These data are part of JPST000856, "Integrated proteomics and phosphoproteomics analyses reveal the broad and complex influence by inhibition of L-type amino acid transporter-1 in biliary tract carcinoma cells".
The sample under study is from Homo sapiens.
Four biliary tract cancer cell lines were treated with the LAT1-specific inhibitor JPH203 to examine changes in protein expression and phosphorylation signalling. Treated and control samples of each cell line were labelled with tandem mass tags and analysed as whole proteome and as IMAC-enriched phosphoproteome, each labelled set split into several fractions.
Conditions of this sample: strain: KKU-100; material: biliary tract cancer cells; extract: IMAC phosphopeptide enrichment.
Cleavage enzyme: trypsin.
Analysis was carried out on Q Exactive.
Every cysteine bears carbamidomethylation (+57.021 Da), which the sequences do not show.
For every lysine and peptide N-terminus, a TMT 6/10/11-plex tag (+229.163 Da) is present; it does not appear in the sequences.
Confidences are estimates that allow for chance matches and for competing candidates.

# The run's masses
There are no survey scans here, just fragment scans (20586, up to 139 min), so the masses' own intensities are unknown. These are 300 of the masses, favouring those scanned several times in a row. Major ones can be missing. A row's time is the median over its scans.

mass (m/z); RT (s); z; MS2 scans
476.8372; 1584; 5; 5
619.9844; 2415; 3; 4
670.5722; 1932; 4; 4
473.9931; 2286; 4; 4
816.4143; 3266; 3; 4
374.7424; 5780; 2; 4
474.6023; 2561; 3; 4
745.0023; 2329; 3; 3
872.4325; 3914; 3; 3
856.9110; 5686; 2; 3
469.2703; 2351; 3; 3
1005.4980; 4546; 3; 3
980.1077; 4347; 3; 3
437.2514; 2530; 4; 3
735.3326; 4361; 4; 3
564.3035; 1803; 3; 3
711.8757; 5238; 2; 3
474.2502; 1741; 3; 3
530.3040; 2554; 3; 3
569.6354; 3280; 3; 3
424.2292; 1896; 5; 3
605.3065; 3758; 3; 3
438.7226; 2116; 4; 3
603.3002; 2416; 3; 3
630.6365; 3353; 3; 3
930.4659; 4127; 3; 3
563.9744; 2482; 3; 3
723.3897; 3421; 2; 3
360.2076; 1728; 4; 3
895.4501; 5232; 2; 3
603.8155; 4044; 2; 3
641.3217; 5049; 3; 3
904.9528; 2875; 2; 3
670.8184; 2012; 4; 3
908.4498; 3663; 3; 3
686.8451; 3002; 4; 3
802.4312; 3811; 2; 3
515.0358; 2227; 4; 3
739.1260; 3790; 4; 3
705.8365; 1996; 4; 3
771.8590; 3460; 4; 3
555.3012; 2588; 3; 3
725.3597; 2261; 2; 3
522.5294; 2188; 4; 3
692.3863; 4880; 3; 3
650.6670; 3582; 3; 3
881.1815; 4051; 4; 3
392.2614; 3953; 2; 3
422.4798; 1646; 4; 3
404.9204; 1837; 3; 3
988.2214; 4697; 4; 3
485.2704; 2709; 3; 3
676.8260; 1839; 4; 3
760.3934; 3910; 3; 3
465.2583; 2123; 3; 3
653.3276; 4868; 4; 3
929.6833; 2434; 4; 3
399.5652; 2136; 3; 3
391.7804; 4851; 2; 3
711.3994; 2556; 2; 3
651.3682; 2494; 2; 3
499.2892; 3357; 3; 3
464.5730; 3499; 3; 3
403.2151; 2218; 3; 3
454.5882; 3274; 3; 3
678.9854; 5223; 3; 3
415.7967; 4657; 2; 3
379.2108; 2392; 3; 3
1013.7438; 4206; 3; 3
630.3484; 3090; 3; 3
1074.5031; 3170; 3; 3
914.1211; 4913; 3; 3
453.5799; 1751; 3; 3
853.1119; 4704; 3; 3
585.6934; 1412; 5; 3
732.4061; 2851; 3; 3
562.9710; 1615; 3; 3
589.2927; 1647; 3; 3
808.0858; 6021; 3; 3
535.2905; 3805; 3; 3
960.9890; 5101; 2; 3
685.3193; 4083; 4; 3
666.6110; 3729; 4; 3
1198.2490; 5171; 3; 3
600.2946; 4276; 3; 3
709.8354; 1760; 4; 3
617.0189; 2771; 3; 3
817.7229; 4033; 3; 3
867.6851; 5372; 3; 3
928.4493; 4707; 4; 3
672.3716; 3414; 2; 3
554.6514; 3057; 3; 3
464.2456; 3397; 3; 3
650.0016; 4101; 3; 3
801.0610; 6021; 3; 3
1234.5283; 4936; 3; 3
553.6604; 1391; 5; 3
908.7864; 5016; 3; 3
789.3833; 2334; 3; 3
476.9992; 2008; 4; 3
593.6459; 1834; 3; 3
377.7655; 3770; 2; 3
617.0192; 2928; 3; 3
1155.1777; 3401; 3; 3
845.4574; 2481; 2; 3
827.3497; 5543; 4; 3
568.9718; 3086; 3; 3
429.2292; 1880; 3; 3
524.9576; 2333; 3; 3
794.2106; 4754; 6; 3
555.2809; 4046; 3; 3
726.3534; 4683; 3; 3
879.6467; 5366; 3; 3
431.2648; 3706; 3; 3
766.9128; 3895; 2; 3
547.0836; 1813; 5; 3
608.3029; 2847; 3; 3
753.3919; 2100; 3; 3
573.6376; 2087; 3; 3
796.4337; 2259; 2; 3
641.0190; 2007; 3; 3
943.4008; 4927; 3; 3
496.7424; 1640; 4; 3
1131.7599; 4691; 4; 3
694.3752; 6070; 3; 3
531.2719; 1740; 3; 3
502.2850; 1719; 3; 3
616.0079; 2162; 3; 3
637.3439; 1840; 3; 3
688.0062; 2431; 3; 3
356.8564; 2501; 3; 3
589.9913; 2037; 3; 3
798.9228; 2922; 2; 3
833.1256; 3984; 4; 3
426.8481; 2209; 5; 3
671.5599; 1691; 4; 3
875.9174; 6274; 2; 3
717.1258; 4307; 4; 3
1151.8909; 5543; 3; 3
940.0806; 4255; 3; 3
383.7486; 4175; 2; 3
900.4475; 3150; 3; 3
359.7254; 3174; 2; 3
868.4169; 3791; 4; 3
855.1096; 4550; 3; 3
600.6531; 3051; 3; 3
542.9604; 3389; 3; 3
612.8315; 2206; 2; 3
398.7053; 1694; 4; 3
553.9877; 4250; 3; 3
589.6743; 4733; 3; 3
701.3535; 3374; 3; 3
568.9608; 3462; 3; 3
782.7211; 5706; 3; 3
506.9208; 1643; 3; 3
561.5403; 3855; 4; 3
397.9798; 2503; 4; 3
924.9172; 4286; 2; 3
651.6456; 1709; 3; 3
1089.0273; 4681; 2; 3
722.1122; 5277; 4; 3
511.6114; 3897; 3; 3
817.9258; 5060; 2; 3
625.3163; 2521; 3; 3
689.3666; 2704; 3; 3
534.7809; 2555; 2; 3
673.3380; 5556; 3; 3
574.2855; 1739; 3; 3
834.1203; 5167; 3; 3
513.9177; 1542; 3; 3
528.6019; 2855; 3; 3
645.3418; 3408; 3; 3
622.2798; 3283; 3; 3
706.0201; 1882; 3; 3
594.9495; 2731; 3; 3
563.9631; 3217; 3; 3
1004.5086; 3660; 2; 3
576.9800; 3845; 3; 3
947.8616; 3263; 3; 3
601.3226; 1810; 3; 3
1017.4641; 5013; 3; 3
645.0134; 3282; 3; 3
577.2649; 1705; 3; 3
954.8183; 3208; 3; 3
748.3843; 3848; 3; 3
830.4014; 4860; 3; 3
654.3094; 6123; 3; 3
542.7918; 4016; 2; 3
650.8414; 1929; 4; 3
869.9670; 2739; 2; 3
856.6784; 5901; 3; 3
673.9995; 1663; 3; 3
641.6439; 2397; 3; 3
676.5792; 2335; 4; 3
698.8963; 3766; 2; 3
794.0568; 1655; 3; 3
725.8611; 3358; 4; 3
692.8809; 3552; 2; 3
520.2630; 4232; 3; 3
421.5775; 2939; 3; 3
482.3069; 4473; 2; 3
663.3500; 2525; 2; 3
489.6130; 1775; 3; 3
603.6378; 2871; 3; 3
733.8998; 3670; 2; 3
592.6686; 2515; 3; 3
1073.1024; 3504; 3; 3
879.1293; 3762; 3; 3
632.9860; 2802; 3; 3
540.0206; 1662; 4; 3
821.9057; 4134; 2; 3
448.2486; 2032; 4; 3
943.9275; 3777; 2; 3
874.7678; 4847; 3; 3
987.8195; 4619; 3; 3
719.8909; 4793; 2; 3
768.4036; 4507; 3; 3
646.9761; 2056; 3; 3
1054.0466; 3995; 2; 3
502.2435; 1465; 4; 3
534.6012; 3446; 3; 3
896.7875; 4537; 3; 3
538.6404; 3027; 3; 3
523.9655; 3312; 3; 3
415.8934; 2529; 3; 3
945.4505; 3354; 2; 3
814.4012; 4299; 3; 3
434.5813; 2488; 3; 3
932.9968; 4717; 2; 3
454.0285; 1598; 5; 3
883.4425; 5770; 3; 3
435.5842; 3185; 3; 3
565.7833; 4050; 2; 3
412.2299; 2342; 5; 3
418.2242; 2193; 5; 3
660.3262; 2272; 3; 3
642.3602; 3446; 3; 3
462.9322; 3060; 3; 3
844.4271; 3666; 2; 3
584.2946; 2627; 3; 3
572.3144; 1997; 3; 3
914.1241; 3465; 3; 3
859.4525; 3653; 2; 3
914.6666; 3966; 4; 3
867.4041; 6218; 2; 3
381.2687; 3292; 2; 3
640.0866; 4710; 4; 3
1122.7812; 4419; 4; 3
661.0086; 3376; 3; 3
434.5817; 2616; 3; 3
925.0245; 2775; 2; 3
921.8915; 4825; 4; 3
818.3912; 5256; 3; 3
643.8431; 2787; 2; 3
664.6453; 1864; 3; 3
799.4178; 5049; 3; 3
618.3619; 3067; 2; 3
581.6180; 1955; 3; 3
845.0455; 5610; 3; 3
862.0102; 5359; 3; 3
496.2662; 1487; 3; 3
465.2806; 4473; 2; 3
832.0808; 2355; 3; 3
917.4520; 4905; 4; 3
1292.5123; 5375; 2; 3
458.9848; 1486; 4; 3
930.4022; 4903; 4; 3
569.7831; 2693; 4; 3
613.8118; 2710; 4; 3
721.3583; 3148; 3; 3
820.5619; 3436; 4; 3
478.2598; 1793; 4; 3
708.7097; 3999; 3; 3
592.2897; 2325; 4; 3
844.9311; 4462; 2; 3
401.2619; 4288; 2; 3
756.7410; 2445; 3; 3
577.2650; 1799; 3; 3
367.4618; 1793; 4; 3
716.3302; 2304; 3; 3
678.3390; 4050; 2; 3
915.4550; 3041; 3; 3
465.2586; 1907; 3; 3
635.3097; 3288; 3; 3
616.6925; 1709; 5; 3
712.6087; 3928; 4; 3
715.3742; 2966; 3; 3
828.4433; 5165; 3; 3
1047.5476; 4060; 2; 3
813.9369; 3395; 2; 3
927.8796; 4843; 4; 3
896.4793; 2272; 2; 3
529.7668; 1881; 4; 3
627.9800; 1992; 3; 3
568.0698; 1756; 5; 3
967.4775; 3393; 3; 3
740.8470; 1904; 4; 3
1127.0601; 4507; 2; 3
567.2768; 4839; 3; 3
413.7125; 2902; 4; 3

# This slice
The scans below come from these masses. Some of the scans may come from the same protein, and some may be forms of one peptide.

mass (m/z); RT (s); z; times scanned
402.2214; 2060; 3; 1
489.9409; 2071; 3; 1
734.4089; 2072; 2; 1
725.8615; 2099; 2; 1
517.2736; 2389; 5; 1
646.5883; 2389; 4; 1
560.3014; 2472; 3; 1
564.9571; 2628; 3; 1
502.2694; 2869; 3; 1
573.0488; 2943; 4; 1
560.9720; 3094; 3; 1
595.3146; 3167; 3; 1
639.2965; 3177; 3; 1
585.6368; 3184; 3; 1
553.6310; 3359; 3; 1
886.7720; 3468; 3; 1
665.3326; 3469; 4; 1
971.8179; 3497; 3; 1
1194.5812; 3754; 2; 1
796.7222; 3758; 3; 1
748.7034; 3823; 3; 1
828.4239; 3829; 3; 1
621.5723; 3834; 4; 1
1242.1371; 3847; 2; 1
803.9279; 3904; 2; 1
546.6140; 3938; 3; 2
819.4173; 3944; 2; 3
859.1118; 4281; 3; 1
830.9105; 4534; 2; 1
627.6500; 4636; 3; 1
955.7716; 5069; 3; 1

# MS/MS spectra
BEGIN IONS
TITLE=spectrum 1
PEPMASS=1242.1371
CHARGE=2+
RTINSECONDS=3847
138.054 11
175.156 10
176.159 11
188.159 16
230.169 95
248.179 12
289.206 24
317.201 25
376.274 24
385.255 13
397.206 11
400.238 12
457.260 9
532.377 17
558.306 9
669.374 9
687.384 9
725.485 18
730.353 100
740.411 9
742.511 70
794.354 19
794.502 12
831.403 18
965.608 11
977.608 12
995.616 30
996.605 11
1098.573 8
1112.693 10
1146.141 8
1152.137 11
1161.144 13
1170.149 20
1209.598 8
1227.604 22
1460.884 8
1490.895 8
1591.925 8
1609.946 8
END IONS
First choice: SM[+15.9949]GTGDTPGLEVPSS[+79.9663]PLRK
Confidence: 55%
Other possibilities: SM[+15.9949]GTGDT[+79.9663]PGLEVPSSPLRK 30%
Localization is not certain.
From: Zinc finger C3HC-type protein 1 (ZC3HC1, Q86WB0)
Peak assignments, taking the likeliest candidate: y1+ (376.274) | y2+ (532.377) | y4+ (742.511) | b1+ (317.201) | b6+ (794.354) | y4-NH3+ (725.485) | y7-H3PO4+ (995.616) | y12-H3PO4+ (1490.895) | y13-H3PO4+ (1591.925) | b2-CH4SO+ (400.238) | b3-CH4SO+ (457.260) | b4-CH4SO+ (558.306) | b6-CH4SO+ (730.353) | b7-CH4SO+ (831.403) | b11-CH4SO+ (1227.604) | a1+ (289.206) | internal PGLE (397.206) | intact tag (230.169)

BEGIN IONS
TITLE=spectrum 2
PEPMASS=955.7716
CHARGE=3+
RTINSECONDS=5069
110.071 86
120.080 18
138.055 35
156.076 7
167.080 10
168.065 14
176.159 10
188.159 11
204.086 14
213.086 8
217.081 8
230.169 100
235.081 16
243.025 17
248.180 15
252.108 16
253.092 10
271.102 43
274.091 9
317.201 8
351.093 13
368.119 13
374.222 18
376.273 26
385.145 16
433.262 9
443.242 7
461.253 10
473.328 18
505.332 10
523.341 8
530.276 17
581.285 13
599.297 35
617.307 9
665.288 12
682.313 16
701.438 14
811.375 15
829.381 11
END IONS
First choice: SGSSS[+79.9663]PDS[+79.9663]EITELKFPSINHD
Confidence: 25%
Other possibilities: SGSS[+79.9663]SPDS[+79.9663]EITELKFPSINHD 20%; SGSSS[+79.9663]PDSEIT[+79.9663]ELKFPSINHD 15%; SGSS[+79.9663]SPDSEIT[+79.9663]ELKFPSINHD 15%
Localization is not certain.
From: CTP synthase 1 (CTPS1, P17812), if the peptide is right
Peak assignments, taking the likeliest candidate: y2+ (271.102) | y3+ (385.145) | y6+ (682.313) | y7+ (829.381) | b1+ (317.201) | b2+ (374.222) | b3+ (461.253) | y2-H2O+ (253.092) | y3-NH3+ (368.119) | y6-NH3+ (665.288) | y7-H2O+ (811.375) | b3-H2O+ (443.242) | b4-H2O+ (530.276) | b5-H3PO4+ (617.307) | a3+ (433.262) | internal PD (213.086) | internal NH (252.108) | internal KF (505.332) | internal TELK (701.438) | imm. H (110.071) | imm. F (120.080) | intact tag (230.169)

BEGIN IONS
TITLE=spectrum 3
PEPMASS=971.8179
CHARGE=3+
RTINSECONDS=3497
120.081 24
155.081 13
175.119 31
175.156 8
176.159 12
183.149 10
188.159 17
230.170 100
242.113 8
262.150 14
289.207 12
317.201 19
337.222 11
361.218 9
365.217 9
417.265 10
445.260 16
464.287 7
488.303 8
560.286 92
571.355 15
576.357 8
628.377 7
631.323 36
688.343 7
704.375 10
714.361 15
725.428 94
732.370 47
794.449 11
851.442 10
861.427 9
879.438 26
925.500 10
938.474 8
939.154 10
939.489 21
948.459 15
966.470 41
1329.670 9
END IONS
First choice: SQDATFSPGSEQAEKS[+79.9663]PGPIVSR
Confidence: 99%
From: Zinc finger C3HC-type protein 1 (ZC3HC1, Q86WB0)
Peak assignments: y1+ (175.119) | y2+ (262.150) | y3+ (361.218) | y5+ (571.355) | y6+ (628.377) | y7+ (725.428) | b1+ (317.201) | b2+ (445.260) | b3+ (560.286) | b4+ (631.323) | b5+ (732.370) | b6+ (879.438) | b7+ (966.470) | y8-H3PO4+ (794.449) | y9-H3PO4++ (576.357) | y16-H3PO4++ (925.500) | b5-H2O+ (714.361) | b6-H2O+ (861.427) | b7-H2O+ (948.459) | a1+ (289.207) | a2+ (417.265) | a5+ (704.375) | a6+ (851.442) | a7+ (938.474) | parent-H3PO4+++ (939.154) | internal PG (155.081) | internal SPG (242.113) | internal PGPI (365.217) | internal PGPIV (464.287) | imm. F (120.081) | intact tag (230.170) | parent-H3PO4+++ M+1 (939.489)

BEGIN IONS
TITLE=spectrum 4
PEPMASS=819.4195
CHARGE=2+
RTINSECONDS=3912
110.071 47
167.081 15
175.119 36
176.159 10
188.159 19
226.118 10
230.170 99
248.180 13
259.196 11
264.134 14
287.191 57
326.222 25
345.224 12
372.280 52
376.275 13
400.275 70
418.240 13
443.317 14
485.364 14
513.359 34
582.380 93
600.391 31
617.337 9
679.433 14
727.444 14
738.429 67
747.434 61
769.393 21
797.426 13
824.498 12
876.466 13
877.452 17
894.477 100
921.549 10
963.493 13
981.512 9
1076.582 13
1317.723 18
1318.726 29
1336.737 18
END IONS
First choice: GLLS[+79.9663]PPM[+15.9949]GQSGLR
Confidence: 80%
Other possibilities: GLLSPPM[+15.9949]GQS[+79.9663]GLR 15%
Localization is not certain.
From: B-cell CLL/lymphoma 9-like protein (BCL9L, Q86UU0)
Peak assignments, taking the likeliest candidate: y1+ (175.119) | y3+ (345.224) | y6+ (617.337) | b1+ (287.191) | b2+ (400.275) | b3+ (513.359) | y8-CH4SO+ (797.426) | y9-CH4SO+ (894.477) | b4-H3PO4+ (582.380) | b5-H3PO4+ (679.433) | a1+ (259.196) | a2+ (372.280) | a3+ (485.364) | intact tag (230.170)

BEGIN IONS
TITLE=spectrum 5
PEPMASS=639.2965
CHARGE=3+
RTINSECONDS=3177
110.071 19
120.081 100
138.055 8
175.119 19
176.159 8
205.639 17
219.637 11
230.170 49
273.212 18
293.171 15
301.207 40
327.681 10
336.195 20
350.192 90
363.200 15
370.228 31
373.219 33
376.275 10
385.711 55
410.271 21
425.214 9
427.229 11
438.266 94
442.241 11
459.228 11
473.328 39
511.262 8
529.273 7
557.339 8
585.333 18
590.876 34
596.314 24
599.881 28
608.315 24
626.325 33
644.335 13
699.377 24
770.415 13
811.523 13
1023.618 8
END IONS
First choice: AHFNAM[+15.9949]FQPSS[+79.9663]PTR
Confidence: 90%
Other possibilities: AHFNAM[+15.9949]FQPS[+79.9663]SPTR 10%
Localization is not certain.
From: General transcription factor 3C polypeptide 2 (GTF3C2, Q8WUA4)
Peak assignments, taking the likeliest candidate: y1+ (175.119) | y3+ (373.219) | b1+ (301.207) | b2+ (438.266) | b2++ (219.637) | b3+ (585.333) | b3++ (293.171) | b4+ (699.377) | b4++ (350.192) | b5+ (770.415) | b5++ (385.711) | b6++ (459.228) | y4-H3PO4+ (442.241) | y5-H3PO4+ (529.273) | y6-H3PO4+ (626.325) | a1+ (273.212) | a2+ (410.271) | a3+ (557.339) | imm. H (110.071) | imm. F (120.081) | intact tag (230.170)

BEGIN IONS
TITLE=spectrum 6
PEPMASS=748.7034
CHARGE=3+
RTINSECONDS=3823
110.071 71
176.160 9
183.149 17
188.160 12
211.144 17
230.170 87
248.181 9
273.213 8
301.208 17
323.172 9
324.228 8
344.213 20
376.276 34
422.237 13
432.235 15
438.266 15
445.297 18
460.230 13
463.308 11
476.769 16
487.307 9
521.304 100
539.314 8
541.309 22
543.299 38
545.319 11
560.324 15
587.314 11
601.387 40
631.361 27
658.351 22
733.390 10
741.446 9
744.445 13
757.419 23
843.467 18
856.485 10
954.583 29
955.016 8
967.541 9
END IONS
First choice: NWGAVVRS[+79.9663]PEGT[+79.9663]PQK
Confidence: 99%
From: Zinc finger C3HC-type protein 1 (ZC3HC1, Q86WB0)
Peak assignments: y1+ (376.276) | y3+ (601.387) | b1+ (344.213) | b3+ (587.314) | b4+ (658.351) | b5+ (757.419) | b6+ (856.485) | y2-NH3+ (487.307) | y5-H3PO4+ (741.446) | y7-H3PO4+ (967.541) | b8-H3PO4++ (541.309) | intact tag (230.170)

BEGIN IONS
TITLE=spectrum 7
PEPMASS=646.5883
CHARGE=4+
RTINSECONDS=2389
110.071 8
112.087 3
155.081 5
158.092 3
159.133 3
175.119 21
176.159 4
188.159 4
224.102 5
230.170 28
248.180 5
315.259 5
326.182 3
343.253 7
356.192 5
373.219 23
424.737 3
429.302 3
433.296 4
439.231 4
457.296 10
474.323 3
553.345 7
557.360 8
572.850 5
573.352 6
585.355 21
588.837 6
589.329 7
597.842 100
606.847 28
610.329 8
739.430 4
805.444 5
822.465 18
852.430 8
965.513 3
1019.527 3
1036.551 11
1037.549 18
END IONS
First choice: HRDTHPGSPGS[+79.9663]PGPALRPLPAR as its M+1 isotope
Confidence: 25%
Other possibilities: HRDTHPGS[+79.9663]PGSPGPALRPLPAR as its M+1 isotope 20%; HRDT[+79.9663]HPGSPGSPGPALRPLPAR as its M+1 isotope 10%
Localization is not certain.
From: Zinc finger protein 444 (ZNF444, Q8N0Y2), if the peptide is right
Peak assignments, taking the likeliest candidate: y1+ (175.119) | y5+ (553.345) | y11++ (572.850) | y1-NH3+ (158.092) | y3-NH3+ (326.182) | imm. H (110.071) | imm. R-NH3 (112.087) | intact tag (230.170) | y11++ M+1 (573.352)

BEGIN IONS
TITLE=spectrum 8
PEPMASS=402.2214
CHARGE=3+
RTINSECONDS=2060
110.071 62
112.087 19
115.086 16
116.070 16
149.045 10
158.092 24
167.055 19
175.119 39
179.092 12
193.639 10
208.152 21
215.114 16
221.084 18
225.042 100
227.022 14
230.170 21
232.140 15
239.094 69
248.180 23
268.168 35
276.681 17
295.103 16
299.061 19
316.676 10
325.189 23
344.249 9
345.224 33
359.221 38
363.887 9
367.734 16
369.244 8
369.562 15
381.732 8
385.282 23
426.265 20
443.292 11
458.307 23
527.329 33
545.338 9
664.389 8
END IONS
First choice: RGHS[+79.9663]LLGR
Confidence: 99%
From: Isoform 2 of F-box only protein 44 (FBXO44, Q9H4M3-2)
Peak assignments: y1+ (175.119) | y2+ (232.140) | y3+ (345.224) | y4+ (458.307) | b1++ (193.639) | b2+ (443.292) | y1-NH3+ (158.092) | y2-NH3+ (215.114) | y5-H3PO4+ (527.329) | y6-H3PO4+ (664.389) | b2-NH3+ (426.265) | b4-H3PO4++ (325.189) | b5-H3PO4++ (381.732) | parent-H3PO4+++ (369.562) | imm. H (110.071) | imm. R-NH3 (112.087) | intact tag (230.170)

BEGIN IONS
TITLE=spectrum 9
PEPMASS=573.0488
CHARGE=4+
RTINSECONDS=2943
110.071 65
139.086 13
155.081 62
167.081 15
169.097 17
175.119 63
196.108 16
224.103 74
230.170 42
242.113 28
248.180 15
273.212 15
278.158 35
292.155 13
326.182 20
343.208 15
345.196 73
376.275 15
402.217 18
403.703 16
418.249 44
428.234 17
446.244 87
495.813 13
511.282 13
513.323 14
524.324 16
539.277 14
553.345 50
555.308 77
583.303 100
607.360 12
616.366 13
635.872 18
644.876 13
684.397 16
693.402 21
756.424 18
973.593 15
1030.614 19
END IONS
First choice: DTHPGS[+79.9663]PGSPGPALRPLPAR
Confidence: 95%
From: Zinc finger protein 444 (ZNF444, Q8N0Y2)
Peak assignments: y1+ (175.119) | y3+ (343.208) | y5+ (553.345) | y9++ (495.813) | y10++ (524.324) | y12++ (616.366) | y13++ (644.876) | y14++ (693.402) | b1+ (345.196) | b2+ (446.244) | b3+ (583.303) | b3++ (292.155) | y3-NH3+ (326.182) | y9-NH3+ (973.593) | y10-NH3+ (1030.614) | y12-H2O++ (607.360) | y13-H2O++ (635.872) | y14-H2O++ (684.397) | y16-H3PO4++ (756.424) | b2-H2O+ (428.234) | b6-H3PO4++ (403.703) | a2+ (418.249) | a3+ (555.308) | internal PG (155.081) | internal PA (169.097) | internal PGS-H2O (224.103) | internal PGS (242.113) | imm. H (110.071) | intact tag (230.170)

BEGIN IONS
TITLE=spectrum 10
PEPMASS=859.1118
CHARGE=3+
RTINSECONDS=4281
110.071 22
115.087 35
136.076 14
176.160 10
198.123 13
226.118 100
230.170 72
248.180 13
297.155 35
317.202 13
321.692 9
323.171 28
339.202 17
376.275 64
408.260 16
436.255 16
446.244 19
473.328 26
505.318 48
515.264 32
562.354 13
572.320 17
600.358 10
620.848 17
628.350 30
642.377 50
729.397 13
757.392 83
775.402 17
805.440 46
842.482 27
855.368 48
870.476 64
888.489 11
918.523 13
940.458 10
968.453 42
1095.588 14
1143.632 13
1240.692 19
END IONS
First choice: SES[+79.9663]LELPQAAPPQIYHEK
Confidence: 99%
From: Josephin-1 (JOSD1, Q15040)
Peak assignments: y1+ (376.275) | y2+ (505.318) | y3+ (642.377) | y3++ (321.692) | y4+ (805.440) | y5+ (918.523) | y7+ (1143.632) | y7++ (572.320) | y8+ (1240.692) | y8++ (620.848) | b1+ (317.202) | b2+ (446.244) | b5+ (855.368) | b6+ (968.453) | b3-H3PO4+ (515.264) | b4-H3PO4+ (628.350) | b5-H3PO4+ (757.392) | b6-H3PO4+ (870.476) | b8-H3PO4+ (1095.588) | a6+ (940.458) | internal PQ-CO (198.123) | internal PQ (226.118) | internal PQA (297.155) | internal PPQ (323.171) | internal LPQ (339.202) | internal PPQI (436.255) | imm. H (110.071) | imm. Y (136.076) | intact tag (230.170)

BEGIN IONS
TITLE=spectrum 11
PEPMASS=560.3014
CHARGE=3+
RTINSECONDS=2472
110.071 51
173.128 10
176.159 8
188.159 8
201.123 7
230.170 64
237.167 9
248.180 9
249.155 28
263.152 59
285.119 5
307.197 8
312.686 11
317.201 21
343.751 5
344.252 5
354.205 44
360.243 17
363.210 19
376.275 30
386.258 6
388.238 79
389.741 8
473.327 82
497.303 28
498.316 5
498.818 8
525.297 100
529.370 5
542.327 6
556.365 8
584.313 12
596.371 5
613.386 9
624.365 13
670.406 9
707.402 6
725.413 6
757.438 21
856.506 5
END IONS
First choice: SAHVTVSGGT[+79.9663]PK
Confidence: 99%
From: Nucleolar and spindle-associated protein 1 (NUSAP1, Q9BXS6)
Peak assignments: y1+ (376.275) | y2+ (473.327) | y2++ (237.167) | b1+ (317.201) | b2+ (388.238) | b3+ (525.297) | b3++ (263.152) | b4+ (624.365) | b4++ (312.686) | b5+ (725.413) | b5++ (363.210) | y3-H3PO4+ (556.365) | y4-H3PO4+ (613.386) | y4-H3PO4++ (307.197) | y5-H3PO4+ (670.406) | y6-H3PO4+ (757.438) | y7-H3PO4+ (856.506) | b5-H2O+ (707.402) | b5-H2O++ (354.205) | a2+ (360.243) | a3+ (497.303) | a4+ (596.371) | internal VT-CO (173.128) | internal VT (201.123) | imm. H (110.071) | intact tag (230.170)

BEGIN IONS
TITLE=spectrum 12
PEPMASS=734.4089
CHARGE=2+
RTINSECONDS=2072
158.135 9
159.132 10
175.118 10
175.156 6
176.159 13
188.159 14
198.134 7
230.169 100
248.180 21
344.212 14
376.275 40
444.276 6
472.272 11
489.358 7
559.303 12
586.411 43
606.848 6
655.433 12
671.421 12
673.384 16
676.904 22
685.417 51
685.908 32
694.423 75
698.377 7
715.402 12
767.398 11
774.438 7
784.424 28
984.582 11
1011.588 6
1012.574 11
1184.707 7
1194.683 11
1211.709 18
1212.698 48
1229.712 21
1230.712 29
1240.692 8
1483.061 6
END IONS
First choice: NQSRS[+79.9663]PIK
Confidence: 99%
From: Rap1 GTPase-activating protein 2 (RAP1GAP2, Q684P5)
Peak assignments: y1+ (376.275) | y2+ (489.358) | y3+ (586.411) | b1+ (344.212) | b2+ (472.272) | b3+ (559.303) | b4+ (715.402) | y4-H3PO4+ (655.433) | b4-NH3+ (698.377) | b5-H3PO4+ (784.424) | a2+ (444.276) | parent-H3PO4++ (685.417) | intact tag (230.169)

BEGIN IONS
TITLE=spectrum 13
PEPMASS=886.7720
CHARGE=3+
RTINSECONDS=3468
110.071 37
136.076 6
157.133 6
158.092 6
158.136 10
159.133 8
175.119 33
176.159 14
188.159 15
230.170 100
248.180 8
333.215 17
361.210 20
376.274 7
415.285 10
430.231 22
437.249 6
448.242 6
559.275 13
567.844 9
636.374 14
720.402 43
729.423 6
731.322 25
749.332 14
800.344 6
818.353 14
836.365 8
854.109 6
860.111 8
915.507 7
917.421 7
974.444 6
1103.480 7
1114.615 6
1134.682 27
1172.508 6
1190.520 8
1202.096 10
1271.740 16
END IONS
First choice: MSEGDS[+79.9663]VGESVHGKPSVVYR
Confidence: 60%
Other possibilities: MS[+79.9663]EGDSVGESVHGKPSVVYR 35%
Localization is not certain.
From: Protein RER1 (RER1, O15258)
Peak assignments, taking the likeliest candidate: y1+ (175.119) | y3+ (437.249) | y6+ (720.402) | y8+ (1134.682) | y8++ (567.844) | y9+ (1271.740) | y9++ (636.374) | y11++ (729.423) | b1+ (361.210) | b2+ (448.242) | b5+ (749.332) | y1-NH3+ (158.092) | b2-H2O+ (430.231) | b3-H2O+ (559.275) | b5-H2O+ (731.322) | b6-H3PO4+ (818.353) | b7-H3PO4+ (917.421) | b8-H3PO4+ (974.444) | b9-H3PO4+ (1103.480) | b10-H3PO4+ (1190.520) | a1+ (333.215) | parent-H3PO4+++ (854.109) | internal GK (415.285) | imm. H (110.071) | imm. Y (136.076) | intact tag (230.170)

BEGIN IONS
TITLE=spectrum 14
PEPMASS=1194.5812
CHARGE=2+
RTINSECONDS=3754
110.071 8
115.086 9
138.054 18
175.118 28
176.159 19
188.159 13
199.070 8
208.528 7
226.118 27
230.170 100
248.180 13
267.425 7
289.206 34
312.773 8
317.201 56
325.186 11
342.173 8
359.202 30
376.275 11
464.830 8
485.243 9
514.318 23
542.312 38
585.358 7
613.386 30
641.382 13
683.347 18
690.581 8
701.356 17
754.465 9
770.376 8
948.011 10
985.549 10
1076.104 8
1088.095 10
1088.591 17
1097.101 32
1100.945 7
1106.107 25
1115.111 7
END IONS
First choice: SPQVLGSSLS[+79.9663]VRS[+79.9663]PTGSPSR
Confidence: 65%
Other possibilities: SPQVLGS[+79.9663]SLSVRS[+79.9663]PTGSPSR 10%; SPQVLGSSLS[+79.9663]VRSPTGS[+79.9663]PSR 5%
Localization is not certain.
From: B-cell CLL/lymphoma 9-like protein (BCL9L, Q86UU0), if the peptide is right
Peak assignments, taking the likeliest candidate: y1+ (175.118) | y3+ (359.202) | y7+ (701.356) | b1+ (317.201) | b3+ (542.312) | b4+ (641.382) | b5+ (754.465) | b8+ (985.549) | y3-NH3+ (342.173) | y5-H2O+ (485.243) | y7-H2O+ (683.347) | y8-H3PO4+ (770.376) | a1+ (289.206) | a3+ (514.318) | a4+ (613.386) | internal PQ (226.118) | internal PQV (325.186) | intact tag (230.170)

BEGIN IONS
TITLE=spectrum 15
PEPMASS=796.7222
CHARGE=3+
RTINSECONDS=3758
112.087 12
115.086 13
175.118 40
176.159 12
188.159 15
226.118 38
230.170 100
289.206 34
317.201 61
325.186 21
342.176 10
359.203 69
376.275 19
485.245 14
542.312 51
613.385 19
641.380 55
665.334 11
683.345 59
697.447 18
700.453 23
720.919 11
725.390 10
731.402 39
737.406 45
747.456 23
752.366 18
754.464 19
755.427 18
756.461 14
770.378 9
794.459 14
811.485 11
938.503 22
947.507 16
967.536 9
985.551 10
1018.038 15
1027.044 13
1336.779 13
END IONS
First choice: SPQVLGSSLSVRS[+79.9663]PTGS[+79.9663]PSR
Confidence: 80%
Other possibilities: SPQVLGSSLS[+79.9663]VRSPTGS[+79.9663]PSR 15%
Localization is not certain.
From: B-cell CLL/lymphoma 9-like protein (BCL9L, Q86UU0)
Peak assignments, taking the likeliest candidate: y1+ (175.118) | y3+ (359.203) | b1+ (317.201) | b3+ (542.312) | b4+ (641.380) | b5+ (754.464) | b6+ (811.485) | b8+ (985.551) | b12++ (720.919) | y3-NH3+ (342.176) | y5-H3PO4+ (485.245) | y7-H3PO4+ (683.345) | b6-NH3+ (794.459) | b8-H2O+ (967.536) | b13-H3PO4++ (755.427) | a1+ (289.206) | a4+ (613.385) | internal PQ (226.118) | internal PQV (325.186) | imm. R-NH3 (112.087) | intact tag (230.170)

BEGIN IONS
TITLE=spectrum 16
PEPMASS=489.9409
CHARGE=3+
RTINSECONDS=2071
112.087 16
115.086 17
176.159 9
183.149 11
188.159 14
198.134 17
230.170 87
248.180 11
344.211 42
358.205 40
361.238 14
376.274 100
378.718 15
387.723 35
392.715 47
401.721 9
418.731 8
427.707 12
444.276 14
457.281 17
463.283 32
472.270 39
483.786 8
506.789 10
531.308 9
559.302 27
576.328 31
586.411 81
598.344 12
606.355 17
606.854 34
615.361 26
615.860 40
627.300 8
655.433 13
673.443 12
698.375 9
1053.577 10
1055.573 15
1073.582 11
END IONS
Same neutral mass as scan 12, at another charge and at about the same time. Recurring here: that scan's b1+, b2+, b3+, y1+ and y3+.
First choice: NQSRS[+79.9663]PIK
Confidence: 99%
From: Rap1 GTPase-activating protein 2 (RAP1GAP2, Q684P5)
Peak assignments: y1+ (376.274) | y3+ (586.411) | b1+ (344.211) | b2+ (472.270) | b3+ (559.302) | b4++ (358.205) | y4-H3PO4+ (655.433) | b4-NH3+ (698.375) | b5-H3PO4++ (392.715) | a2+ (444.276) | a3+ (531.308) | parent-H3PO4+++ (457.281) | imm. R-NH3 (112.087) | intact tag (230.170)

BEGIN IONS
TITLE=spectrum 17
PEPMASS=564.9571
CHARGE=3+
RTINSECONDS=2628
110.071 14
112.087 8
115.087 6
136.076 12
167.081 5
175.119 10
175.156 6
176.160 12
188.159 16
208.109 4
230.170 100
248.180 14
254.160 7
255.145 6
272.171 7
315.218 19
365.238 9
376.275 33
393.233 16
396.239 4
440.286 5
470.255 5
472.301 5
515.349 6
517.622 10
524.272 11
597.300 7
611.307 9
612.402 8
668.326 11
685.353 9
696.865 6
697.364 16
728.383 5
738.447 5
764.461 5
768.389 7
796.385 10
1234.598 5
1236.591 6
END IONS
First choice: YMSGQTS[+79.9663]PRK
Confidence: 85%
Other possibilities: YMSGQT[+79.9663]SPRK 10%
Localization is not certain.
From: Rab5 GDP/GTP exchange factor (RABGEF1, Q9UJ41)
Peak assignments, taking the likeliest candidate: y1+ (376.275) | y3++ (315.218) | b1+ (393.233) | b2+ (524.272) | b3+ (611.307) | b4+ (668.326) | b5+ (796.385) | y2-NH3+ (515.349) | y3-NH3+ (612.402) | a1+ (365.238) | a5+ (768.389) | imm. R-NH3 (112.087) | imm. Y (136.076) | intact tag (230.170)

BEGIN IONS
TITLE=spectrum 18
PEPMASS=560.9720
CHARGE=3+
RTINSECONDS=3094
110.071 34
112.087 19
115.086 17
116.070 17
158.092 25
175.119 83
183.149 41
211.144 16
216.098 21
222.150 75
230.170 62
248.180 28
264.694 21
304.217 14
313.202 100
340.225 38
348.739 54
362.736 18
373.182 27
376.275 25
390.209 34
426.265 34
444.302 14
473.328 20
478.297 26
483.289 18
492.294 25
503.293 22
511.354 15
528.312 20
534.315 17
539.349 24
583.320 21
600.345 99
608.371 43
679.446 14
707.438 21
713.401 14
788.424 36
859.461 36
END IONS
First choice: GRLS[+79.9663]VASTPISQR
Confidence: 99%
From: Nucleolar and spindle-associated protein 1 (NUSAP1, Q9BXS6)
Peak assignments: y1+ (175.119) | y3+ (390.209) | y4+ (503.293) | y5+ (600.345) | y7+ (788.424) | y8+ (859.461) | b2++ (222.150) | y1-NH3+ (158.092) | y3-NH3+ (373.182) | y5-NH3+ (583.320) | b2-NH3+ (426.265) | b3-NH3+ (539.349) | b4-H3PO4++ (313.202) | b5-H3PO4++ (362.736) | b8-H3PO4++ (492.294) | parent-H3PO4+++ (528.312) | internal PI-CO (183.149) | internal PI (211.144) | internal SQ (216.098) | imm. R-NH3 (112.087) | intact tag (230.170)

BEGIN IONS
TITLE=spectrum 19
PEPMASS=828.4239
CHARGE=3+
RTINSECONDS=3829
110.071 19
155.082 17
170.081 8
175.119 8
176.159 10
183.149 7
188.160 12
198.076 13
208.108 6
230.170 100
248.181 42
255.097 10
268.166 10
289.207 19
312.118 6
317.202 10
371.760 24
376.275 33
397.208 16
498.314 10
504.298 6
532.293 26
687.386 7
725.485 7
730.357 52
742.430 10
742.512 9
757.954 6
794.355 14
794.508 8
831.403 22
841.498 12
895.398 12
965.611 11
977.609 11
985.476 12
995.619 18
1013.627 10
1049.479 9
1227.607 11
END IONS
First choice: SM[+15.9949]GTGDTPGLEVPSS[+79.9663]PLRK
Confidence: 75%
Other possibilities: SM[+15.9949]GTGDTPGLEVPS[+79.9663]SPLRK 15%
Localization is not certain.
From: Zinc finger C3HC-type protein 1 (ZC3HC1, Q86WB0)
Peak assignments, taking the likeliest candidate: y1+ (376.275) | y4+ (742.512) | y4++ (371.760) | b1+ (317.202) | b6+ (794.355) | b7+ (895.398) | b9+ (1049.479) | y4-NH3+ (725.485) | y7-H3PO4+ (995.619) | y7-H3PO4++ (498.314) | b6-CH4SO+ (730.357) | b7-CH4SO+ (831.403) | b9-CH4SO+ (985.476) | b11-CH4SO+ (1227.607) | a1+ (289.207) | internal PGL (268.166) | internal PGLE (397.208) | intact tag (230.170)

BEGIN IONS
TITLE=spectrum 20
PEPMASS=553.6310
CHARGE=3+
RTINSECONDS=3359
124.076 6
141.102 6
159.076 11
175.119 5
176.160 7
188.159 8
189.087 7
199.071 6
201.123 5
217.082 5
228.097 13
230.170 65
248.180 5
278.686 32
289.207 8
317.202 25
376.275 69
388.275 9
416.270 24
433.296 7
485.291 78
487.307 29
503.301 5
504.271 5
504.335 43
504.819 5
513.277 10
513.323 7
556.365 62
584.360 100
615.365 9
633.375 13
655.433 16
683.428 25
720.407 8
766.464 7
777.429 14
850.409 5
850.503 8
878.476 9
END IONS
First choice: SVS[+79.9663]VVTGSEQK
Confidence: 99%
From: Centrosomal protein of 131 kDa (CEP131, Q9UPN4)
Peak assignments: y1+ (376.275) | y2+ (504.335) | y3+ (633.375) | y4+ (720.407) | y5+ (777.429) | y6+ (878.476) | b1+ (317.202) | b2+ (416.270) | y2-NH3+ (487.307) | y3-H2O+ (615.365) | b3-H3PO4+ (485.291) | b4-H3PO4+ (584.360) | b5-H3PO4+ (683.428) | a1+ (289.207) | a2+ (388.275) | internal TG (159.076) | internal SE-CO (189.087) | internal SE-H2O (199.071) | internal VT (201.123) | internal SE (217.082) | intact tag (230.170)

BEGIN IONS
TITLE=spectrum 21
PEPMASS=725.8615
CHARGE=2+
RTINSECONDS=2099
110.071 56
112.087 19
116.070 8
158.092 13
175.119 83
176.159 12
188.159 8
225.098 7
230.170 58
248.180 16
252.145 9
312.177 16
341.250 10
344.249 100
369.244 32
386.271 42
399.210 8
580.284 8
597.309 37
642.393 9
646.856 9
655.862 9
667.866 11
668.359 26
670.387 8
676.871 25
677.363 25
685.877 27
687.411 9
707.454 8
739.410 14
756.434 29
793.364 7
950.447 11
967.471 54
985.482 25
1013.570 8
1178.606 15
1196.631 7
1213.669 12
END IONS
First choice: RPGFS[+79.9663]PTSHR
Confidence: 99%
From: General transcription factor 3C polypeptide 2 (GTF3C2, Q8WUA4)
Peak assignments: y1+ (175.119) | y2+ (312.177) | y3+ (399.210) | y5+ (597.309) | b1+ (386.271) | b4+ (687.411) | y1-NH3+ (158.092) | y5-NH3+ (580.284) | y9-H3PO4+ (967.471) | b4-NH3+ (670.387) | b5-H3PO4+ (756.434) | parent-H3PO4++ (676.871) | internal SH (225.098) | imm. H (110.071) | imm. R-NH3 (112.087) | intact tag (230.170)

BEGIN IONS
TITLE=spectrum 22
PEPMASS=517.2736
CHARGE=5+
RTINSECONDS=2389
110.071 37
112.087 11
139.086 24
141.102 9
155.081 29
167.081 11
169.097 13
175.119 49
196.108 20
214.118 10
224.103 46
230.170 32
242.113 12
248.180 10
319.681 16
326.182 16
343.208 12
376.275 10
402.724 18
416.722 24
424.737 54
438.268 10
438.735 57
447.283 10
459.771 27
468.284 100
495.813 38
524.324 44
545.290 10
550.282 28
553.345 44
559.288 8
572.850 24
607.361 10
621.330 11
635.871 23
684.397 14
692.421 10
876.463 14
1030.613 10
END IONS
Compared with scan 9, this peptide measures about 293.17 Da heavier. The peaks in common include that scan's y1+, y3+, y5+, y9++ and y10++. Moved by the same mass, divided by the ion's charge: scan 9's b3+ to 876.463 (b5+ here), b3++ to 438.735 (b5++ here).
First choice: HRDTHPGSPGS[+79.9663]PGPALRPLPAR
Confidence: 98%
From: Zinc finger protein 444 (ZNF444, Q8N0Y2)
Peak assignments: y1+ (175.119) | y3+ (343.208) | y5+ (553.345) | y8++ (447.283) | y9++ (495.813) | y10++ (524.324) | y11++ (572.850) | b3++ (319.681) | b5+ (876.463) | b5++ (438.735) | b8++ (559.288) | y3-NH3+ (326.182) | y6-NH3+ (692.421) | y10-NH3+ (1030.613) | y12-H3PO4++ (607.361) | y13-H3PO4++ (635.871) | y14-H3PO4++ (684.397) | b3-NH3+ (621.330) | b8-H2O++ (550.282) | internal PA-CO (141.102) | internal PG (155.081) | internal PA (169.097) | internal PGS-H2O (224.103) | internal PGS (242.113) | imm. H (110.071) | imm. R-NH3 (112.087) | intact tag (230.170)

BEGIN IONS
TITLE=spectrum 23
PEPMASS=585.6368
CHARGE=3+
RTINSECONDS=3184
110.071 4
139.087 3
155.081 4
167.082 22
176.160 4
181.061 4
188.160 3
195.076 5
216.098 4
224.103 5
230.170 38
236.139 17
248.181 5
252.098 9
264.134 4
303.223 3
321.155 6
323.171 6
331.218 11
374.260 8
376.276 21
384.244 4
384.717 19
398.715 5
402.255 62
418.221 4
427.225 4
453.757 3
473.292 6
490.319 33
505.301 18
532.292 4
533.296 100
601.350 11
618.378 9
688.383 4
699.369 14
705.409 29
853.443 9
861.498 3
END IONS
First choice: TAMPS[+79.9663]PGVSQNK
Confidence: 99%
From: B-cell CLL/lymphoma 9-like protein (BCL9L, Q86UU0)
Peak assignments: y1+ (376.276) | y2+ (490.319) | y3+ (618.378) | y4+ (705.409) | y6+ (861.498) | b1+ (331.218) | b2+ (402.255) | b3+ (533.296) | y2-NH3+ (473.292) | y3-NH3+ (601.350) | y4-NH3+ (688.383) | b2-H2O+ (384.244) | b5-H3PO4+ (699.369) | b7-H3PO4+ (853.443) | a1+ (303.223) | a2+ (374.260) | a3+ (505.301) | internal PG (155.081) | internal SQ (216.098) | intact tag (230.170)

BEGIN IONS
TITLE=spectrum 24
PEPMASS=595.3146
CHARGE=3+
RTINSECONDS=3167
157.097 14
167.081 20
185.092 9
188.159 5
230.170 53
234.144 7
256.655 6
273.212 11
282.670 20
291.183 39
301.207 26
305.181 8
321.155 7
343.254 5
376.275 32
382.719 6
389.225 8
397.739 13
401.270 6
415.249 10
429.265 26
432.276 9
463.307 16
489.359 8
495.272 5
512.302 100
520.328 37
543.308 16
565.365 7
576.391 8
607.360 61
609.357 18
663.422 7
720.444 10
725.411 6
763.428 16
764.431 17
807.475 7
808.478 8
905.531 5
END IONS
First choice: ANQIS[+79.9663]PSNSSLK
Confidence: 95%
From: B-cell CLL/lymphoma 9-like protein (BCL9L, Q86UU0)
Peak assignments: y1+ (376.275) | y2+ (489.359) | y3+ (576.391) | y4+ (663.422) | b1+ (301.207) | b2+ (415.249) | b3+ (543.308) | b5-H3PO4+ (725.411) | a1+ (273.212) | intact tag (230.170)

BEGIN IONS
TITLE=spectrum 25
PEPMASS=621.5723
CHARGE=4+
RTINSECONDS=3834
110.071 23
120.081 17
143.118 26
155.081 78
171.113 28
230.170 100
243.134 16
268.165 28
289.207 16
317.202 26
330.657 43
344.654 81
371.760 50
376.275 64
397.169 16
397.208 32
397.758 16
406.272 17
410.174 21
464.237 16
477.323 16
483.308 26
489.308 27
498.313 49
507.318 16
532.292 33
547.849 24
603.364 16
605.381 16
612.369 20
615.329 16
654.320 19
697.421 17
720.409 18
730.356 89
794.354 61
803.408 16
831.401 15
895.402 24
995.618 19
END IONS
First choice: SM[+15.9949]GTGDTPGLEVPSS[+79.9663]PLRK
Confidence: 95%
From: Zinc finger C3HC-type protein 1 (ZC3HC1, Q86WB0)
Peak assignments: y1+ (376.275) | y4++ (371.760) | b1+ (317.202) | b2+ (464.237) | b6+ (794.354) | b7+ (895.402) | y5-H3PO4++ (406.272) | y7-H3PO4+ (995.618) | y7-H3PO4++ (498.313) | y8-H3PO4++ (547.849) | y9-H3PO4++ (612.369) | y11-H3PO4++ (697.421) | b5-CH4SO+ (615.329) | b6-CH4SO+ (730.356) | b7-CH4SO+ (831.401) | a1+ (289.207) | internal PGL (268.165) | internal PGLE (397.208) | intact tag (230.170)

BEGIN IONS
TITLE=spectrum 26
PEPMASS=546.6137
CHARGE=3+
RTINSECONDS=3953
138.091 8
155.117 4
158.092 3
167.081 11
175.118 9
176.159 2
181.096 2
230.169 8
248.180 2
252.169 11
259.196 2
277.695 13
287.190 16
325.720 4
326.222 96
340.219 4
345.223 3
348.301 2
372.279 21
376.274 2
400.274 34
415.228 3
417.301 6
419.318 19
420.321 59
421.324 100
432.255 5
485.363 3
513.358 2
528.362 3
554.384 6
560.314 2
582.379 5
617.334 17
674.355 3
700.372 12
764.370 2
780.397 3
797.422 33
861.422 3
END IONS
First choice: GLLS[+79.9663]PPM[+15.9949]GQSGLR
Confidence: 99%
From: B-cell CLL/lymphoma 9-like protein (BCL9L, Q86UU0)
Peak assignments: y1+ (175.118) | y3+ (345.223) | y4+ (432.255) | y5+ (560.314) | y6+ (617.334) | y7+ (764.370) | y8+ (861.422) | b1+ (287.190) | b2+ (400.274) | b3+ (513.358) | y1-NH3+ (158.092) | y4-NH3+ (415.228) | y7-CH4SO+ (700.372) | y8-CH4SO+ (797.422) | b4-H3PO4+ (582.379) | a1+ (259.196) | a2+ (372.279) | a3+ (485.363) | intact tag (230.169)

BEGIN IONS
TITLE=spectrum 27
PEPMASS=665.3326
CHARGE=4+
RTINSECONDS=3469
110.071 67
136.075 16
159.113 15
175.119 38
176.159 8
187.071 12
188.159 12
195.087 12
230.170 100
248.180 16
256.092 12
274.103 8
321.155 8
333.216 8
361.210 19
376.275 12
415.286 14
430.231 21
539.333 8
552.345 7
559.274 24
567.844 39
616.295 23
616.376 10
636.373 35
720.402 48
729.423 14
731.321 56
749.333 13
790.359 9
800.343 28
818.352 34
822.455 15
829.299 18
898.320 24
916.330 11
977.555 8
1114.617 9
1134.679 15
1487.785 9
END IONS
First choice: MS[+79.9663]EGDSVGESVHGKPSVVYR
Confidence: 99%
From: Protein RER1 (RER1, O15258)
Peak assignments: y1+ (175.119) | y6+ (720.402) | y7++ (539.333) | y8+ (1134.679) | y8++ (567.844) | y9++ (636.373) | y11++ (729.423) | y13++ (822.455) | b1+ (361.210) | b5+ (829.299) | b6+ (916.330) | y2-NH3+ (321.155) | b2-H3PO4+ (430.231) | b3-H3PO4+ (559.274) | b4-H3PO4+ (616.295) | b5-H3PO4+ (731.321) | b6-H3PO4+ (818.352) | b6-H2O+ (898.320) | a1+ (333.216) | internal EG (187.071) | internal HG (195.087) | internal GES-H2O (256.092) | internal GES (274.103) | internal GK (415.286) | internal HGK (552.345) | imm. H (110.071) | imm. Y (136.075) | intact tag (230.170)

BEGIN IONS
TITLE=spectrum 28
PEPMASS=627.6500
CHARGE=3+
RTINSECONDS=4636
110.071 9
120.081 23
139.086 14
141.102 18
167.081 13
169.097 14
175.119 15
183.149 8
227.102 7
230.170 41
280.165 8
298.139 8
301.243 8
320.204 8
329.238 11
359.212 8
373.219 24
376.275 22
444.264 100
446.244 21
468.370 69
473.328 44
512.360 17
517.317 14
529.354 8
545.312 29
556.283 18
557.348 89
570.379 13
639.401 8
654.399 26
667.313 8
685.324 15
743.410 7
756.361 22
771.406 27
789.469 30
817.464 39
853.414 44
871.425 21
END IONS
First choice: VDLPYIPAENS[+79.9663]PTR
Confidence: 98%
From: ATP-dependent RNA helicase DDX42 (DDX42, Q86XP3)
Peak assignments: y1+ (175.119) | y3+ (373.219) | b1+ (329.238) | b2+ (444.264) | b3+ (557.348) | b4+ (654.399) | b5+ (817.464) | y5-H3PO4+ (556.283) | y6-H3PO4+ (685.324) | y7-H3PO4+ (756.361) | y8-H3PO4+ (853.414) | a1+ (301.243) | a3+ (529.354) | a5+ (789.469) | internal PA-CO (141.102) | internal PA (169.097) | internal PAE (298.139) | intact tag (230.170)

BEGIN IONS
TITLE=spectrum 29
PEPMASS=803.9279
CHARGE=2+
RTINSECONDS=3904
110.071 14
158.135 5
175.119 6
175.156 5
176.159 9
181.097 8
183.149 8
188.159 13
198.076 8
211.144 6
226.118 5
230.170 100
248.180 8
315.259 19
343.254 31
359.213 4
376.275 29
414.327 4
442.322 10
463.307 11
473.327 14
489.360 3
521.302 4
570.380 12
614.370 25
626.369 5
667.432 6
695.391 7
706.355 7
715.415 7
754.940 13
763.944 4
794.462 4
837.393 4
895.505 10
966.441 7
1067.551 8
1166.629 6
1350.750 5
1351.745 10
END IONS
First choice: LVGDTVS[+79.9663]YSK
Confidence: 99%
From: Sodium-dependent phosphate transporter 2 (SLC20A2, Q08357)
Peak assignments: y1+ (376.275) | y2+ (463.307) | y3+ (626.369) | b1+ (343.254) | b2+ (442.322) | b4+ (614.370) | b5+ (715.415) | y4-H3PO4+ (695.391) | y5-H3PO4+ (794.462) | y6-H3PO4+ (895.505) | y8-H3PO4+ (1067.551) | y9-H3PO4+ (1166.629) | a1+ (315.259) | a2+ (414.327) | parent-H3PO4++ (754.940) | intact tag (230.170)

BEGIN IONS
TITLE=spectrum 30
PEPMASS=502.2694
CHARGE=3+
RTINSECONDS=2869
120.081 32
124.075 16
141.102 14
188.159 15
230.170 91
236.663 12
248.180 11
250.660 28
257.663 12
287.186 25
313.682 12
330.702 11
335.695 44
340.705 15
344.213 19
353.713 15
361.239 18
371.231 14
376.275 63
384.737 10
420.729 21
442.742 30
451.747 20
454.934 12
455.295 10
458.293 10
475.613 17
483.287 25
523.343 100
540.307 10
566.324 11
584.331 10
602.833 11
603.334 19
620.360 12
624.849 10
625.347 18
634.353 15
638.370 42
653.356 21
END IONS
First choice: NRTS[+79.9663]VDFK
Confidence: 95%
From: Cytosolic purine 5'-nucleotidase (NT5C2, P49902)
Peak assignments: y1+ (376.275) | y2+ (523.343) | y3+ (638.370) | b1+ (344.213) | b2++ (250.660) | y3-H2O+ (620.360) | b2-NH3+ (483.287) | b3-NH3+ (584.331) | b4-H3PO4++ (335.695) | b6-H3PO4++ (442.742) | imm. F (120.081) | intact tag (230.170)

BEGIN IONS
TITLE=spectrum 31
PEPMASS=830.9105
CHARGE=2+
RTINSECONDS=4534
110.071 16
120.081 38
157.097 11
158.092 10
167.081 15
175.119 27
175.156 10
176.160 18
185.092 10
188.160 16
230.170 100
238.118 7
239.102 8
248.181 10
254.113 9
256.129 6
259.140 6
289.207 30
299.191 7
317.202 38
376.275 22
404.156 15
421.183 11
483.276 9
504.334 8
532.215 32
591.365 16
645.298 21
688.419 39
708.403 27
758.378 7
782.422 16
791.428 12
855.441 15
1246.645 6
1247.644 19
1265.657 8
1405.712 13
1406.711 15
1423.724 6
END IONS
First choice: SPS[+79.9663]LGSDLTFATR
Confidence: 55%
Other possibilities: SPSLGS[+79.9663]DLTFATR 30%; S[+79.9663]PSLGSDLTFATR 5%
Localization is not certain.
From: Beta-2-syntrophin (SNTB2, Q13425)
Peak assignments, taking the likeliest candidate: y1+ (175.119) | y6+ (708.403) | b1+ (317.202) | y1-NH3+ (158.092) | y2-NH3+ (259.140) | y12-H3PO4+ (1246.645) | b3-H3PO4+ (483.276) | b7-H3PO4+ (855.441) | a1+ (289.207) | imm. F (120.081) | intact tag (230.170)

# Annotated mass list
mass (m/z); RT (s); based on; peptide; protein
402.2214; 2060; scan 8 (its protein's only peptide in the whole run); RGHS[+79.9663]LLGR; FBXO44 (rests on one peptide)
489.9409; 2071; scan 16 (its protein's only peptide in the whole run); NQSRS[+79.9663]PIK; RAP1GAP2 (rests on one peptide)
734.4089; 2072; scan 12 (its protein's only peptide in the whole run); NQSRS[+79.9663]PIK; RAP1GAP2 (rests on one peptide)
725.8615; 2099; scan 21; RPGFS[+79.9663]PTSHR; GTF3C2
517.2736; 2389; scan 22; HRDTHPGSPGS[+79.9663]PGPALRPLPAR; ZNF444
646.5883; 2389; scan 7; HRDTHPGSPGS[+79.9663]PGPALRPLPAR as its M+1 isotope (only a guess); ZNF444, if the peptide is right
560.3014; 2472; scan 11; SAHVTVSGGT[+79.9663]PK; NUSAP1
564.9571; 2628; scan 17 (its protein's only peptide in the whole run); YMSGQTS[+79.9663]PRK (site uncertain); RABGEF1 (rests on one peptide)
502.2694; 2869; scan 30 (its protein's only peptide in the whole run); NRTS[+79.9663]VDFK; NT5C2 (rests on one peptide)
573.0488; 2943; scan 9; DTHPGS[+79.9663]PGSPGPALRPLPAR; ZNF444
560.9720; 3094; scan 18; GRLS[+79.9663]VASTPISQR; NUSAP1
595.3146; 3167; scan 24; ANQIS[+79.9663]PSNSSLK; BCL9L
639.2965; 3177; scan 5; AHFNAM[+15.9949]FQPSS[+79.9663]PTR (site uncertain); GTF3C2
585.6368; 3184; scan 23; TAMPS[+79.9663]PGVSQNK; BCL9L
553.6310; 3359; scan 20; SVS[+79.9663]VVTGSEQK; CEP131
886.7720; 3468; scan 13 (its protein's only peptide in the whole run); MSEGDS[+79.9663]VGESVHGKPSVVYR (site uncertain); RER1 (rests on one peptide)
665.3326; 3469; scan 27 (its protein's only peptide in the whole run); MS[+79.9663]EGDSVGESVHGKPSVVYR; RER1 (rests on one peptide)
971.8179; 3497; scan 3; SQDATFSPGSEQAEKS[+79.9663]PGPIVSR; ZC3HC1
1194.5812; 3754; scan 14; SPQVLGSSLS[+79.9663]VRS[+79.9663]PTGSPSR (uncertain); BCL9L, if the peptide is right
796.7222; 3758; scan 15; SPQVLGSSLSVRS[+79.9663]PTGS[+79.9663]PSR (site uncertain); BCL9L
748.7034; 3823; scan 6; NWGAVVRS[+79.9663]PEGT[+79.9663]PQK; ZC3HC1
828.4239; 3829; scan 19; SM[+15.9949]GTGDTPGLEVPSS[+79.9663]PLRK (site uncertain); ZC3HC1
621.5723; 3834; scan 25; SM[+15.9949]GTGDTPGLEVPSS[+79.9663]PLRK; ZC3HC1
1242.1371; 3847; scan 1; SM[+15.9949]GTGDTPGLEVPSS[+79.9663]PLRK (site uncertain); ZC3HC1
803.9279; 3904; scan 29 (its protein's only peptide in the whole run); LVGDTVS[+79.9663]YSK; SLC20A2 (rests on one peptide)
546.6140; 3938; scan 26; GLLS[+79.9663]PPM[+15.9949]GQSGLR; BCL9L
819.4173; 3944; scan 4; GLLS[+79.9663]PPM[+15.9949]GQSGLR (site uncertain); BCL9L
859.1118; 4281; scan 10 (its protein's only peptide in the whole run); SES[+79.9663]LELPQAAPPQIYHEK; JOSD1 (rests on one peptide)
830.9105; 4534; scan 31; SPS[+79.9663]LGSDLTFATR (site uncertain); SNTB2
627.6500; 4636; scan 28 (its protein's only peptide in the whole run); VDLPYIPAENS[+79.9663]PTR; DDX42 (rests on one peptide)
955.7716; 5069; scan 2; SGSSS[+79.9663]PDS[+79.9663]EITELKFPSINHD (only a guess); CTPS1, if the peptide is right

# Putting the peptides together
- Scans 1, 3, 6, 19 and 25: 3 peptides of Zinc finger C3HC-type protein 1 (ZC3HC1, Q86WB0). These scans cover residues 17-31, 329-351 and 381-399 of its 502 residues.
- Scans 4, 15, 23, 24 and 26: 4 peptides of B-cell CLL/lymphoma 9-like protein (BCL9L, Q86UU0). These scans cover residues 84-95, 747-759, 975-994 and 1013-1024 of its 1499 residues. Scan 14 may belong here too.
- Scans 5 and 21: 2 peptides of General transcription factor 3C polypeptide 2 (GTF3C2, Q8WUA4). These scans cover residues 883-906 of its 911 residues.
- Scans 9 and 22: 2 peptides of Zinc finger protein 444 (ZNF444, Q8N0Y2). These scans cover residues 225-246 of its 327 residues. Scan 7 may belong here too.
- Scans 11 and 18: 2 peptides of Nucleolar and spindle-associated protein 1 (NUSAP1, Q9BXS6). These scans cover residues 237-249 and 305-316 of its 441 residues.